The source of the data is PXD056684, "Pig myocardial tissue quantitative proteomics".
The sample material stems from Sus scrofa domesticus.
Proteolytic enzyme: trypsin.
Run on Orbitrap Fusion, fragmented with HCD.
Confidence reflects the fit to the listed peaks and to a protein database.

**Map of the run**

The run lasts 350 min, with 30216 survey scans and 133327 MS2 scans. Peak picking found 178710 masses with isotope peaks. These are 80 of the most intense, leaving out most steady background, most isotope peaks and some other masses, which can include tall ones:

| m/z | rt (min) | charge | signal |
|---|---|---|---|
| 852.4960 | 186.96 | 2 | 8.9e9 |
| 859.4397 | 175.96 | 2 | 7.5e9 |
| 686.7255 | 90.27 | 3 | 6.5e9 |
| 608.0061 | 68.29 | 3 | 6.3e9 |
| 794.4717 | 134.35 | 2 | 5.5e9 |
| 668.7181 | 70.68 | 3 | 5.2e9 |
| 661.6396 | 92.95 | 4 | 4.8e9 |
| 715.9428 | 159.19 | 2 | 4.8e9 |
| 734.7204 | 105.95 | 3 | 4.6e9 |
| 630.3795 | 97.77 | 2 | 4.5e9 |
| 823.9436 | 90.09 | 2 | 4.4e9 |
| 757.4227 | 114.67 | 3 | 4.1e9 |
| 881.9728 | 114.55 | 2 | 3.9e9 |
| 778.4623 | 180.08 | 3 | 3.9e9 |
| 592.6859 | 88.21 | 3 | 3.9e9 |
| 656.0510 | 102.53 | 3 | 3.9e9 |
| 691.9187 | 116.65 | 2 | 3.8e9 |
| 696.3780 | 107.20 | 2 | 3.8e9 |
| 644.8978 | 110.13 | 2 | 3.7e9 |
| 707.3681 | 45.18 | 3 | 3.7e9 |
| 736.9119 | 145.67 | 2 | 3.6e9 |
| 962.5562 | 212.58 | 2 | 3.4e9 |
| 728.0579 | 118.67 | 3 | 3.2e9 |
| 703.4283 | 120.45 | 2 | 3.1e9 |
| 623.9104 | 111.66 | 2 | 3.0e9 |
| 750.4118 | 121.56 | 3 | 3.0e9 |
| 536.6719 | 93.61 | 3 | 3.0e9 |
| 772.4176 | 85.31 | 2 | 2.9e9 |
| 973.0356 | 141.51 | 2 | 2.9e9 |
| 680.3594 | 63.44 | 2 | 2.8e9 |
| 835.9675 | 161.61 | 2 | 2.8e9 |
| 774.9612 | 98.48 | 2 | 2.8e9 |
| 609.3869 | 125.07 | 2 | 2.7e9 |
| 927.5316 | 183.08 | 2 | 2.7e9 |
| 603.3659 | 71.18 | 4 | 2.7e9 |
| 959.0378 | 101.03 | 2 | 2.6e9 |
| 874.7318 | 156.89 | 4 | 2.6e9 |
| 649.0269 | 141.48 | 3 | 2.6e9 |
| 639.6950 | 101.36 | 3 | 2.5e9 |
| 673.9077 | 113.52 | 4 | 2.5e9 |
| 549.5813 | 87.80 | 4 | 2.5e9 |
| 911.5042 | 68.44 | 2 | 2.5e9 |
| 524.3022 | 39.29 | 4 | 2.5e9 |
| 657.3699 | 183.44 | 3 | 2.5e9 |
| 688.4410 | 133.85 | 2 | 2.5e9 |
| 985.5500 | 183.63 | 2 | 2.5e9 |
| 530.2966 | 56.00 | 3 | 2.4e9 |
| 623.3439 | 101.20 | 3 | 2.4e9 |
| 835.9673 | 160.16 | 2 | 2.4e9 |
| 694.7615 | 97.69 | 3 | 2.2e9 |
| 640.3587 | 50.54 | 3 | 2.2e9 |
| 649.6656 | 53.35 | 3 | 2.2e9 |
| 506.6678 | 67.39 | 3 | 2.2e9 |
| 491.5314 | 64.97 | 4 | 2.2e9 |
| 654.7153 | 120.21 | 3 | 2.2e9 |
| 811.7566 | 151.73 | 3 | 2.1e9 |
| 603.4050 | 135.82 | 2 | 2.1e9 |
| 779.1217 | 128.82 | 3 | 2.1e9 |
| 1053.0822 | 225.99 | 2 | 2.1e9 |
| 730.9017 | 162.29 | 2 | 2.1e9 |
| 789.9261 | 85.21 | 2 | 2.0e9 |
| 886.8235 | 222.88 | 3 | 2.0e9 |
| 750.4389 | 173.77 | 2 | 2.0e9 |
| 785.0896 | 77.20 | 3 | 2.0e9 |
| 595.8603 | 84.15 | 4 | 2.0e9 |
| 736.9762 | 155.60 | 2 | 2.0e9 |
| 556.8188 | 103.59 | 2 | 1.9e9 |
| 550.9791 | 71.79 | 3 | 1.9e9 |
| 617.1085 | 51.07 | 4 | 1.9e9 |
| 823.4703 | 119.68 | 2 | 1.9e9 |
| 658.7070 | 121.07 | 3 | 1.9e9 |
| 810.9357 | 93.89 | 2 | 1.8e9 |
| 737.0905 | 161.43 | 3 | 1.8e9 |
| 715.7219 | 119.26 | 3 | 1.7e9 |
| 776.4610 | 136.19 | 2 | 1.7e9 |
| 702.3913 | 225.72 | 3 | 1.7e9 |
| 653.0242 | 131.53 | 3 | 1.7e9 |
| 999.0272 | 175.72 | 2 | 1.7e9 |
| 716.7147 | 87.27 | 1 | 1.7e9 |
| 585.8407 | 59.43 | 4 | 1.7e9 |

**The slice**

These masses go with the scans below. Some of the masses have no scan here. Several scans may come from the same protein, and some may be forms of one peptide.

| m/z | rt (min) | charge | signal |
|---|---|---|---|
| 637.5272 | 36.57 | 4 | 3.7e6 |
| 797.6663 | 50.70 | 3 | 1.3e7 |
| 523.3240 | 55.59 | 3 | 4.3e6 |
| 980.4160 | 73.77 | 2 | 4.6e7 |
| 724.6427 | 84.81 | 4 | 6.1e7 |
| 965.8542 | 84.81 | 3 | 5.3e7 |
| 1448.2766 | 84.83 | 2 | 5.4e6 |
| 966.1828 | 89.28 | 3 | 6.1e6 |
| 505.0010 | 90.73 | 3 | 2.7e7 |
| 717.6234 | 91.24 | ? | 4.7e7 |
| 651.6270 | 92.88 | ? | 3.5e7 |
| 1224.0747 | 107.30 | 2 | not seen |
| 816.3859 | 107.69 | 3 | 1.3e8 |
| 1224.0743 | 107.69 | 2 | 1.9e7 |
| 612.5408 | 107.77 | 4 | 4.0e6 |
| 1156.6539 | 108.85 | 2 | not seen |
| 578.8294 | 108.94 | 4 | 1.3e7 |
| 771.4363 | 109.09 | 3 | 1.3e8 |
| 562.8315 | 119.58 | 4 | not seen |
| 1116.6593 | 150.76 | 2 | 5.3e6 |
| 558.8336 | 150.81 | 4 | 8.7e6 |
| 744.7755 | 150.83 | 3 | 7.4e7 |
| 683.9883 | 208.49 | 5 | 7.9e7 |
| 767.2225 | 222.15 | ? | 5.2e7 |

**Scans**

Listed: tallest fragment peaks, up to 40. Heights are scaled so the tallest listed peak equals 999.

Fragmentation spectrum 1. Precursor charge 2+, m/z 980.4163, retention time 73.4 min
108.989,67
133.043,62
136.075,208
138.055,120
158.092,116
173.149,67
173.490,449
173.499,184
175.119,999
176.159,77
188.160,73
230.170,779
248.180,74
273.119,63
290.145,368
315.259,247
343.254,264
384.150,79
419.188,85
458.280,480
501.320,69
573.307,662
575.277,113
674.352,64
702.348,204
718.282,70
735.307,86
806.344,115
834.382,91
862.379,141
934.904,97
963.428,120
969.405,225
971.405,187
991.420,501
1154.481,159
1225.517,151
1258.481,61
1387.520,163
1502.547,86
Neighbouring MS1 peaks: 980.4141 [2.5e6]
Rank 1: [+229.1629]-LDDEC[+57.0215]EYAC[+57.0215]GVEDR
P(correct): 0.99
Lower-ranked matches: nothing close
Annotation: immonium C(cam) 133.043, immonium Y 136.075, y1-NH3 158.092, y1 175.119, tag ion 230.170, y2-NH3 273.119, y2 290.145, a1 315.259, b1 343.254, y3 419.188, b2 458.280, b3 573.307, y5 575.277, a4 674.352, b4 702.348, y6-NH3 718.282, y6 735.307, y7 806.344, a5 834.382, b5 862.379, a6 963.428, y8 969.405, precursor-H2O++ 971.405, b6 991.420, b7 1154.481, b8 1225.517, y10 1258.481, y11 1387.520, y12 1502.547

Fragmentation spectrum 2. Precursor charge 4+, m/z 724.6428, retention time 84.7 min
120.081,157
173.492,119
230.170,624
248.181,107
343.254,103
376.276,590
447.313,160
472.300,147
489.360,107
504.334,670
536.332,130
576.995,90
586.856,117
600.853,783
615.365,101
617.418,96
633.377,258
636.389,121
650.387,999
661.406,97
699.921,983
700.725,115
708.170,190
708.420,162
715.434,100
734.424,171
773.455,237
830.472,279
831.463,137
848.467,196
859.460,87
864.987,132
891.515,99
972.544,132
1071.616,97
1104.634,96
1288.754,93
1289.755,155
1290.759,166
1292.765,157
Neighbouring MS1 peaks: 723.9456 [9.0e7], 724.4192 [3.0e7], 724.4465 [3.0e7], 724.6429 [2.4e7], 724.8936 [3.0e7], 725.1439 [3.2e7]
Rank 1: [+229.1629]-VK[+229.1629]EQQEVVFNC[+57.0215]EVNTEGAK[+229.1629]
P(correct): 0.99
Lower-ranked matches: nothing close
Annotation: immonium F 120.081, tag ion 230.170, y1 376.276, y2 447.313, b4++ 472.300, y3 504.334, b5++ 536.332, b6++ 600.853, y4-H2O 615.365, y4 633.377, b7++ 650.387, b8++ 699.921, y5 734.424, b9++ 773.455, b10++ 830.472, y6 848.467

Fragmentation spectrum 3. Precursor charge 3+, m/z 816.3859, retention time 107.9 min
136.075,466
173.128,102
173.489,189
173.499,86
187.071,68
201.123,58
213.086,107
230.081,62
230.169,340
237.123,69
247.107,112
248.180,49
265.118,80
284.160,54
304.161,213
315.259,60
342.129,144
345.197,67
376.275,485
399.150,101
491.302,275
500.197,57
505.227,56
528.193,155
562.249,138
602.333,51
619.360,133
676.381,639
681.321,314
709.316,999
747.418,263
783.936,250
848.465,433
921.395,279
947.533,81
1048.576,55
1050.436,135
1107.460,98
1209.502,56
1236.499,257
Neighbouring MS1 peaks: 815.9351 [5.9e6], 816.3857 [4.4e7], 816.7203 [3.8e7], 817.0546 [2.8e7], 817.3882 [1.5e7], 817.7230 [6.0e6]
Rank 1: [+229.1629]-DC[+57.0215]GFPDEGEYTVTAGQDK[+229.1629]
P(correct): 0.99
Lower-ranked matches: nothing close
Annotation: immonium Y 136.075, int. TV-CO 173.128, int. EG 187.071, int. TV 201.123, int. PD 213.086, tag ion 230.169, int. YT-CO 237.123, int. YT-H2O 247.107, int. YT 265.118, int. PDE 342.129, b1 345.197, y1 376.275, int. PDEG 399.150, y2 491.302, b2 505.227, int. PDEGE 528.193, b3 562.249, y3-NH3 602.333, y3 619.360, y4 676.381, a4 681.321, b4 709.316, y5 747.418, y6 848.465, b6 921.395, y7 947.533, y8 1048.576, b7 1050.436, b8 1107.460, b9 1236.499

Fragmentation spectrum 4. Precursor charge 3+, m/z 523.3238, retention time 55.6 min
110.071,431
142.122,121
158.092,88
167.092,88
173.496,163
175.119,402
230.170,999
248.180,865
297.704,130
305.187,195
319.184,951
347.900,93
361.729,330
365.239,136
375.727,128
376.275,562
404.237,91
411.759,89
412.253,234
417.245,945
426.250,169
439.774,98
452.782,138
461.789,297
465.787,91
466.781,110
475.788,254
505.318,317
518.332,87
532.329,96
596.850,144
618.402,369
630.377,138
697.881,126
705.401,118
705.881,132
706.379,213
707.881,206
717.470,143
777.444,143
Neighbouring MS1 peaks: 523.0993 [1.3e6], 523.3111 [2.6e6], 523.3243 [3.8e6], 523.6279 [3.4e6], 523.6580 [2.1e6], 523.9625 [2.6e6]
Rank 1: [+229.1629]-AAAH[+57.0215]LTVIEK[+229.1629]
P(correct): 0.70
Lower-ranked matches: none of these - 0.30
Annotation: immonium H 110.071, tag ion 230.170, b4++ 319.184, b5++ 375.727, y1 376.275, b6-H2O++ 417.245, b6++ 426.250, b7-H2O++ 466.781, b7++ 475.788, y2 505.318, b8++ 532.329, b9++ 596.850, y3 618.402, y4 717.470

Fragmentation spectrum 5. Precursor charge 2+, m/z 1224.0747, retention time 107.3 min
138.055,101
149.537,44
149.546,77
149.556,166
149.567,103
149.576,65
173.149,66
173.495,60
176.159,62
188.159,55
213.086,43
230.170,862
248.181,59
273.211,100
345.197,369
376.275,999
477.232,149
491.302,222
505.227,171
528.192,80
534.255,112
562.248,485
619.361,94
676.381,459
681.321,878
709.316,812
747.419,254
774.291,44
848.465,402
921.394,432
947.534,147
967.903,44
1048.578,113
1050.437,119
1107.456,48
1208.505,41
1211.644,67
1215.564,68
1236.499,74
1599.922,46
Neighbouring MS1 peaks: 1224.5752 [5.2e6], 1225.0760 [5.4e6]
The same neutral mass as scan 3, at another charge. Shared peaks include scan 3's y1, y2, y3, y4, y5, y6, y7 and y8.
Rank 1: [+229.1629]-DC[+57.0215]GFPDEGEYTVTAGQDK[+229.1629]
P(correct): 0.99
Lower-ranked matches: nothing close
Annotation: int. PD 213.086, tag ion 230.170, b1 345.197, y1 376.275, a2 477.232, y2 491.302, b2 505.227, int. PDEGE 528.192, a3 534.255, b3 562.248, y3 619.361, y4 676.381, a4 681.321, b4 709.316, y5 747.419, y6 848.465, b6 921.394, y7 947.534, y8 1048.578, b7 1050.437, b8 1107.456, a9 1208.505, y9 1211.644, precursor-NH3++ 1215.564, b9 1236.499

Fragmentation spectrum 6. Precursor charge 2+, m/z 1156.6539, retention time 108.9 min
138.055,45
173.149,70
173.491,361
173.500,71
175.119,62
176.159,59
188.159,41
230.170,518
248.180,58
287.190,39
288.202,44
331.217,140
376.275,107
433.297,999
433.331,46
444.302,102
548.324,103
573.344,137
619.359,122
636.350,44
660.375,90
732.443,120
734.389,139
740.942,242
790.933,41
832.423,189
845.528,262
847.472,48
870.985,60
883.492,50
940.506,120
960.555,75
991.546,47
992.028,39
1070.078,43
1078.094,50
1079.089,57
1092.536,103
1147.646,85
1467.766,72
Rank 1: [+229.1629]-TLESGDK[+229.1629]YDIIADGK[+229.1629]
P(correct): 0.99
Lower-ranked matches: nothing close
Annotation: tag ion 230.170, b1 331.217, y1 376.275, y2 433.297, b2 444.302, y3 548.324, b3 573.344, y4 619.359, b4 660.375, y5 732.443, b9++ 734.389, y9++ 740.942, b10++ 790.933, b6 832.423, y6 845.528, b11++ 847.472, b13++ 940.506, y7 960.555, y14++ 991.546, precursor-H2O++ 1147.646, b9 1467.766

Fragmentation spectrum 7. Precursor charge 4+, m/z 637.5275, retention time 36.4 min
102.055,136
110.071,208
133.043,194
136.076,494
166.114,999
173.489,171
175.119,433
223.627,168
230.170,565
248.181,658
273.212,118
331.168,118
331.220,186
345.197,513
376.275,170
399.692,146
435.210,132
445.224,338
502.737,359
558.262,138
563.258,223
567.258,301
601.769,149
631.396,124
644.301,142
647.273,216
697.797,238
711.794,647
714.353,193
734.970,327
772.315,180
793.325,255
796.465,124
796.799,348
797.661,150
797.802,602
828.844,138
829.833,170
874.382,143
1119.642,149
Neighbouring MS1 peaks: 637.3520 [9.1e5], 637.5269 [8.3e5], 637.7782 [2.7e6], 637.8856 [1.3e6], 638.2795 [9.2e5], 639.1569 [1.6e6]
Rank 1: [+229.1629]-DC[+57.0215]RLDDEC[+57.0215]EYAC[+57.0215]GVEDRR
P(correct): 0.99
Lower-ranked matches: nothing close
Annotation: immonium E 102.055, immonium C(cam) 133.043, immonium Y 136.076, y2++ 166.114, y1 175.119, y3++ 223.627, tag ion 230.170, b3++ 331.168, y2 331.220, b1 345.197, b5++ 445.224, b6++ 502.737, y4-NH3 558.262, y9++ 563.258, b7++ 567.258, b3-NH3 644.301, b8++ 647.273, b9++ 711.794, y6-NH3 714.353, y17+++ 734.970, y12++ 772.315, b10++ 793.325, b11++ 828.844, y13++ 829.833, y7-NH3 874.382

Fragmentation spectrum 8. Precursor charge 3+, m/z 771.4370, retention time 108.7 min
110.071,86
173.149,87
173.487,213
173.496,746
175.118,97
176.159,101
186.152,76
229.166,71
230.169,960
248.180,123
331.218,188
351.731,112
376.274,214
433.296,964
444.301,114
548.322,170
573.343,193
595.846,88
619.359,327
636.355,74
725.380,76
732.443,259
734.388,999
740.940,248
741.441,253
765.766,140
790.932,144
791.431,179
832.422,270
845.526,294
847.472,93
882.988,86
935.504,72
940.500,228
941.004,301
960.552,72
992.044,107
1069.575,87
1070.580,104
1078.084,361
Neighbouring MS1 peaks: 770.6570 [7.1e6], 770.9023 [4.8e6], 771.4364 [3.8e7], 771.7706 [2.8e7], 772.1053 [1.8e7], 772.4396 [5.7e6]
Same neutral mass as scan 6, at another charge and at about the same time. Recurring here: that scan's y1, y2, y3, y4, y5, y6, y7 and y9++.
Rank 1: [+229.1629]-TLESGDK[+229.1629]YDIIADGK[+229.1629]
P(correct): 0.99
Lower-ranked matches: nothing close
Annotation: tag ion 230.169, b1 331.218, y1 376.274, y2 433.296, b2 444.301, y3 548.322, b3 573.343, y4 619.359, int. DK[+229.1629]Y 636.355, b9-H2O++ 725.380, y5 732.443, b9++ 734.388, y9++ 740.940, y9++ 13C 741.441, precursor-NH3+++ 765.766, b10++ 790.932, b10++ 13C 791.431, b6 832.422, y6 845.526, b11++ 847.472, b12++ 882.988, b13++ 940.500, b13++ 13C 941.004, y7 960.552

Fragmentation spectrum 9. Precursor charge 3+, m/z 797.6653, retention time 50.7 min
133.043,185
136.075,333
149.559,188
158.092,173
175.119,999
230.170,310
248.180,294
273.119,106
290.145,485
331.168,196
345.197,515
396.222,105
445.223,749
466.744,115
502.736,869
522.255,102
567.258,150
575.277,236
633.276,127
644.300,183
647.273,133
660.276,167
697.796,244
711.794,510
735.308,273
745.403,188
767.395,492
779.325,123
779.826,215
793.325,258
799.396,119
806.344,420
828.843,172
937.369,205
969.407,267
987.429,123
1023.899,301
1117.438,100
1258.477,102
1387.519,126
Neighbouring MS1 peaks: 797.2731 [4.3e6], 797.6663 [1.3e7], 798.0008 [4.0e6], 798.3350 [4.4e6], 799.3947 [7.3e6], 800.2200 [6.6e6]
Against scan 7, the neutral mass is about 156.11 Da lighter. Recurring here: scan 7's b5++, b6++, b7++, b8++, b9++, b10++, b11++ and y1.
Rank 1: [+229.1629]-DC[+57.0215]RLDDEC[+57.0215]EYAC[+57.0215]GVEDR
P(correct): 0.99
Lower-ranked matches: nothing close
Annotation: immonium C(cam) 133.043, immonium Y 136.075, y1-NH3 158.092, y1 175.119, tag ion 230.170, y2-NH3 273.119, y2 290.145, b3++ 331.168, b1 345.197, b5++ 445.223, b6++ 502.736, b7++ 567.258, y5 575.277, b3-NH3 644.300, b8++ 647.273, b9++ 711.794, y6 735.308, b10++ 793.325, y7 806.344, b11++ 828.843, b13++ 937.369, y8 969.407, y16++ 1023.899, y10 1258.477, y11 1387.519

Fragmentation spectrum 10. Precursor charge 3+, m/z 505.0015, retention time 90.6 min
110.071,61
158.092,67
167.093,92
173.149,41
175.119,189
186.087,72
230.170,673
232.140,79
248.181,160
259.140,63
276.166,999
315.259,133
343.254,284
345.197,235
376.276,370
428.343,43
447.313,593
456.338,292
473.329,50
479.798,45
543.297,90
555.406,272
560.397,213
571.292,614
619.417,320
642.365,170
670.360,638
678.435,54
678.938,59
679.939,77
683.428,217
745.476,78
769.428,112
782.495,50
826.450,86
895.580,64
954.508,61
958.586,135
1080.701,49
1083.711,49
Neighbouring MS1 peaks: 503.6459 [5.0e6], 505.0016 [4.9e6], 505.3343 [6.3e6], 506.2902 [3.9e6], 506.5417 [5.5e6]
Rank 1: [+229.1629]-IIVPLK[+229.1629]DTR
P(correct): 0.99
Lower-ranked matches: nothing close
Annotation: y1-NH3 158.092, y1 175.119, tag ion 230.170, y2-NH3 259.140, y2 276.166, a1 315.259, b1 343.254, a2 428.343, b2 456.338, y6++ 479.798, b3 555.406, b7++ 619.417, int. PLK[+229.1629]D 683.428, y6 958.586
Another precursor seems to contribute: [+229.1629]-DPEVVGQLAK[+229.1629] [z=3] - y1 376.276, y2 447.313, y3 560.397, b3 571.292, b4 670.360, y5 745.476, b5 769.428, b6 826.450, b7 954.508

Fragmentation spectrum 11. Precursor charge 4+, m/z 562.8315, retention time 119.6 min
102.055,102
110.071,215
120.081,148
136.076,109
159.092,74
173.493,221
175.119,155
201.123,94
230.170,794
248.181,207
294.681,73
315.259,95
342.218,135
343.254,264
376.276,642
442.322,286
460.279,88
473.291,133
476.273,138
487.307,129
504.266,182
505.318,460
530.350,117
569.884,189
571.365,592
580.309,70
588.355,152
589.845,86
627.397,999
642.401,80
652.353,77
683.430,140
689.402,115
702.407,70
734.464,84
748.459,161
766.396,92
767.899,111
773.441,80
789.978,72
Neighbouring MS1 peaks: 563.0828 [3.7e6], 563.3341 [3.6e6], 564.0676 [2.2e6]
Rank 1: [+229.1629]-IVEPLK[+229.1629]DIETM[+15.9949]EK[+229.1629]
P(correct): 0.99
Lower-ranked matches: nothing close
Annotation: immonium E 102.055, tag ion 230.170, a1 315.259, b1 343.254, y1 376.276, b2 442.322, int. K[+229.1629]D 473.291, y2-H2O 487.307, y2 505.318, b6++ 569.884, b3 571.365, y3-CH4SO 588.355, b7++ 627.397, y3 652.353, int. PLK[+229.1629]D 683.430, y4-CH4SO 689.402, b9++ 748.459, b10-H2O++ 789.978

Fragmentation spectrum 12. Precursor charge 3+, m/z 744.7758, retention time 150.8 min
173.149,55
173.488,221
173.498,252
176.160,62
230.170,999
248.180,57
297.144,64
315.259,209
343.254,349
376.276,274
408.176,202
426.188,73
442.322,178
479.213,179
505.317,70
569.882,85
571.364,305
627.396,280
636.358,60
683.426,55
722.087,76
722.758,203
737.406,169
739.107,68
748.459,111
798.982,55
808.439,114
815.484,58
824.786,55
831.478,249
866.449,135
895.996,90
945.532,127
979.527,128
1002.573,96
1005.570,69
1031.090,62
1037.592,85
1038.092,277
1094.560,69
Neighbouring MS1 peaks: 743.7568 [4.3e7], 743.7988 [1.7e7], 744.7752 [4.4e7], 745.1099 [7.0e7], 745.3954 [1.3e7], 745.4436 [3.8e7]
Relative to scan 11, this peptide measures about 15.99 Da lighter. Recurring here: that scan's b1, b2, b3, b6++, b7++, b9++, y1 and y2. Moved by the same mass: scan 11's y3 to 636.358.
Rank 1: [+229.1629]-IVEPLK[+229.1629]DIETMEK[+229.1629]
P(correct): 0.99
Lower-ranked matches: nothing close
Annotation: tag ion 230.170, a1 315.259, b1 343.254, y1 376.276, b2 442.322, y2 505.317, b6++ 569.882, b3 571.364, b7++ 627.396, y3 636.358, int. PLK[+229.1629]D 683.426, y4 737.406, b9++ 748.459, b10++ 798.982, y10++ 831.478, y5 866.449, y11++ 895.996, y12++ 945.532, y6 979.527, y7 1094.560

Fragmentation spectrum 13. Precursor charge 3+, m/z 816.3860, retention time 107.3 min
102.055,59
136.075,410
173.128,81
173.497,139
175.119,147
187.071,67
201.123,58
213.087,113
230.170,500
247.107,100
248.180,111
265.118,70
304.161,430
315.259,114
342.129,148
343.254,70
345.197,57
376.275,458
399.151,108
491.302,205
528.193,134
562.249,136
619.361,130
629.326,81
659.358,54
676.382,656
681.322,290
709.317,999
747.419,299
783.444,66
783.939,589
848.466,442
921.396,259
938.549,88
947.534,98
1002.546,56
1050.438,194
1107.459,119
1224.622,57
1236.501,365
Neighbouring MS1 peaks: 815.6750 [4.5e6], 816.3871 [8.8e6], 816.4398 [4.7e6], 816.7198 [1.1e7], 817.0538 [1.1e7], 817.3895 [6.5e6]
Same precursor as scan 3. The peaks in common include scan 3's b9, y1, y2, y3, y4, y5, y6 and y7.
Rank 1: [+229.1629]-DC[+57.0215]GFPDEGEYTVTAGQDK[+229.1629]
P(correct): 0.99
Lower-ranked matches: nothing close
Annotation: immonium E 102.055, immonium Y 136.075, int. TV-CO 173.128, int. EG 187.071, int. TV 201.123, int. PD 213.087, tag ion 230.170, int. YT-H2O 247.107, int. YT 265.118, int. PDE 342.129, b1 345.197, y1 376.275, int. PDEG 399.151, y2 491.302, int. PDEGE 528.193, b3 562.249, y3 619.361, y4-NH3 659.358, y4 676.382, a4 681.322, b4 709.317, y5 747.419, y6 848.466, b6 921.396, y7 947.534, b7 1050.438, b8 1107.459, b9 1236.501

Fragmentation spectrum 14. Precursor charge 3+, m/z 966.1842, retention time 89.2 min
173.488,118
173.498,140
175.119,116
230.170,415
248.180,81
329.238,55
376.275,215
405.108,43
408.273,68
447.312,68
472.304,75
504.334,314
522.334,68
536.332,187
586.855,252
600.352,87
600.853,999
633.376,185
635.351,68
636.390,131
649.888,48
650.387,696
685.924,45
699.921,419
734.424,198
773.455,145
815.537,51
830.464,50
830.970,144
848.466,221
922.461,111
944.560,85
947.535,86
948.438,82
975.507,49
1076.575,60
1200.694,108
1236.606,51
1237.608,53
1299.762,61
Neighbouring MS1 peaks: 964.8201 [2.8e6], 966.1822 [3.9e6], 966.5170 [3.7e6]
Compared with scan 2, this peptide measures about 0.99 Da heavier. The peaks in common include scan 2's b8++, b9++, y1, y2, y3, y4, y5 and y6. Shifted by that mass, divided by the ion's charge: that scan's b10++ to 830.970.
Rank 1: [+229.1629]-VK[+229.1629]EQQEVVFN[+0.9840]C[+57.0215]EVNTEGAK[+229.1629]
P(correct): 0.98
Lower-ranked matches: nothing close
Annotation: tag ion 230.170, b1 329.238, y1 376.275, int. N[+0.9840]C[+57.0215]E 405.108, b3++ 408.273, y2 447.312, b4++ 472.304, y3 504.334, b5++ 536.332, b6++ 600.853, y4 633.376, b7++ 650.387, b8++ 699.921, y5 734.424, b9++ 773.455, b3 815.537, y6-H2O 830.464, b10++ 830.970, y6 848.466, y7 947.535, b12++ 975.507, y8 1076.575, b6 1200.694, y9 1236.606, y9 13C 1237.608, b7 1299.762

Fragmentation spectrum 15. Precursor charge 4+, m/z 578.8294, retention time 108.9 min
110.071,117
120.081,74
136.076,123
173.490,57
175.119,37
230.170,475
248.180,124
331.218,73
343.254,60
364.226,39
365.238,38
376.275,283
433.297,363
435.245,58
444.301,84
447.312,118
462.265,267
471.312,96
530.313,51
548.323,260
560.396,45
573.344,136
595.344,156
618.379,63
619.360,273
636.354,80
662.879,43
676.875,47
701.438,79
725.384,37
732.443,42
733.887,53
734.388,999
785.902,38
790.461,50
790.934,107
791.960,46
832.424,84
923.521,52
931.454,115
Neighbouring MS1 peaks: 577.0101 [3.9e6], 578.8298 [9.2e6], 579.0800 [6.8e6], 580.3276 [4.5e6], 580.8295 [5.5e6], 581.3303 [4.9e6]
The same neutral mass as scan 8, in a different charge state and at about the same time. Recurring here: scan 8's b6, b9++, b10++, y1, y2, y3, y4 and y5.
Rank 1: [+229.1629]-TLESGDK[+229.1629]YDIIADGK[+229.1629]
P(correct): 0.99
Lower-ranked matches: nothing close
Annotation: immonium Y 136.076, tag ion 230.170, b1 331.218, y1 376.275, y2 433.297, b2 444.301, y3-H2O 530.313, y3 548.323, b3 573.344, b7++ 595.344, y4 619.360, int. DK[+229.1629]Y 636.354, b8++ 676.875, b9-H2O++ 725.384, y5 732.443, b9++ 734.388, b10++ 790.934, b6 832.424

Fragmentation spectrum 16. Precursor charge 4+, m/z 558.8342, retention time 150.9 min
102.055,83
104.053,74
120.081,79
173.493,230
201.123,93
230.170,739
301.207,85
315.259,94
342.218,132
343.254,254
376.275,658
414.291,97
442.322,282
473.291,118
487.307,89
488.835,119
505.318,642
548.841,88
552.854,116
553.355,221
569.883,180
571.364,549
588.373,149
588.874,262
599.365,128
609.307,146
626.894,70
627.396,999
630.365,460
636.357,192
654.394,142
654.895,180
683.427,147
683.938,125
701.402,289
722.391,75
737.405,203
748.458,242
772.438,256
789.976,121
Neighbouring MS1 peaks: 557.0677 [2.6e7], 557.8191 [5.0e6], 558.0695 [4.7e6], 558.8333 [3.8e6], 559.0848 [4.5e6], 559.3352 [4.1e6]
Same neutral mass as scan 12, in a different charge state and at about the same time. Recurring here: scan 12's b3, b6++, b7++, b9++, y1, y2, y3 and y4.
Rank 1: [+229.1629]-IVEPLK[+229.1629]DIETMEK[+229.1629]
P(correct): 0.99
Lower-ranked matches: nothing close
Annotation: immonium E 102.055, immonium M 104.053, tag ion 230.170, a1 315.259, b1 343.254, y1 376.275, b2 442.322, int. K[+229.1629]D 473.291, y2-H2O 487.307, y2 505.318, b3-H2O 553.355, b6++ 569.883, b3 571.364, b7++ 627.396, y3 636.357, int. PLK[+229.1629]D 683.427, b8++ 683.938, y4 737.405, b9++ 748.458, b10-H2O++ 789.976

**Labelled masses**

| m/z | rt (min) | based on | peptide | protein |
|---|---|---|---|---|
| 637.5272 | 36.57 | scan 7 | [+229.1629]-DC[+57.0215]RLDDEC[+57.0215]EYAC[+57.0215]GVEDRR | Titin (A0A8D1CN76) |
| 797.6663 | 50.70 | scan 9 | [+229.1629]-DC[+57.0215]RLDDEC[+57.0215]EYAC[+57.0215]GVEDR | Titin (A0A8D1CN76) |
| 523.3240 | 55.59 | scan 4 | [+229.1629]-AAAH[+57.0215]LTVIEK[+229.1629] (uncertain) | Titin (A0A8D1CN76), if the peptide is right |
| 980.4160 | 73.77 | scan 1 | [+229.1629]-LDDEC[+57.0215]EYAC[+57.0215]GVEDR | Titin (A0A8D1CN76) |
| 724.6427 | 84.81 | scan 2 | [+229.1629]-VK[+229.1629]EQQEVVFNC[+57.0215]EVNTEGAK[+229.1629] | Titin (A0A8D1CN76) |
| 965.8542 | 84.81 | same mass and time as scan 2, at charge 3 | [+229.1629]-VK[+229.1629]EQQEVVFNC[+57.0215]EVNTEGAK[+229.1629] | Titin (A0A8D1CN76) |
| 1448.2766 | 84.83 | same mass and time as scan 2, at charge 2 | [+229.1629]-VK[+229.1629]EQQEVVFNC[+57.0215]EVNTEGAK[+229.1629] | Titin (A0A8D1CN76) |
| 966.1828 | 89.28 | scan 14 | [+229.1629]-VK[+229.1629]EQQEVVFN[+0.9840]C[+57.0215]EVNTEGAK[+229.1629] | Titin (A0A8D1CN76) |
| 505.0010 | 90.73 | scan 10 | [+229.1629]-IIVPLK[+229.1629]DTR | Titin (A0A8D1CN76) |
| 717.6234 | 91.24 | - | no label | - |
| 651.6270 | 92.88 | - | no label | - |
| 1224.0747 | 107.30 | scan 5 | [+229.1629]-DC[+57.0215]GFPDEGEYTVTAGQDK[+229.1629] | Titin (A0A8D1CN76) |
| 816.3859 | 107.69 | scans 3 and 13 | [+229.1629]-DC[+57.0215]GFPDEGEYTVTAGQDK[+229.1629] | Titin (A0A8D1CN76) |
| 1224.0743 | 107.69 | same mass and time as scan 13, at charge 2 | [+229.1629]-DC[+57.0215]GFPDEGEYTVTAGQDK[+229.1629] | Titin (A0A8D1CN76) |
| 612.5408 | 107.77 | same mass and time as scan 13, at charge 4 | [+229.1629]-DC[+57.0215]GFPDEGEYTVTAGQDK[+229.1629] | Titin (A0A8D1CN76) |
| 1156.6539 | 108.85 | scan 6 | [+229.1629]-TLESGDK[+229.1629]YDIIADGK[+229.1629] | Titin (A0A8D1CN76) |
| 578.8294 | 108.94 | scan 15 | [+229.1629]-TLESGDK[+229.1629]YDIIADGK[+229.1629] | Titin (A0A8D1CN76) |
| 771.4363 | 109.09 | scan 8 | [+229.1629]-TLESGDK[+229.1629]YDIIADGK[+229.1629] | Titin (A0A8D1CN76) |
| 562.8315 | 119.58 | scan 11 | [+229.1629]-IVEPLK[+229.1629]DIETM[+15.9949]EK[+229.1629] | Titin (A0A8D1CN76) |
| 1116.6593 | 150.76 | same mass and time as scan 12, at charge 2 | [+229.1629]-IVEPLK[+229.1629]DIETMEK[+229.1629] | Titin (A0A8D1CN76) |
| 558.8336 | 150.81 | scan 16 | [+229.1629]-IVEPLK[+229.1629]DIETMEK[+229.1629] | Titin (A0A8D1CN76) |
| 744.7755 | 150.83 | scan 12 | [+229.1629]-IVEPLK[+229.1629]DIETMEK[+229.1629] | Titin (A0A8D1CN76) |
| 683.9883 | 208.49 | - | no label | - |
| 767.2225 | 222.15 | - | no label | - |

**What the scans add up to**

- Scans 1, 2, 3, 5, 6, 7, 8, 9, 10, 11, 12, 13, 14, 15 and 16: 8 peptides of Titin (A0A8D1CN76). These scans cover residues 6187-6201, 6239-6266, 6333-6345, 6391-6408 and 6480-6497 of its 27023 residues. Scan 4 may belong here too.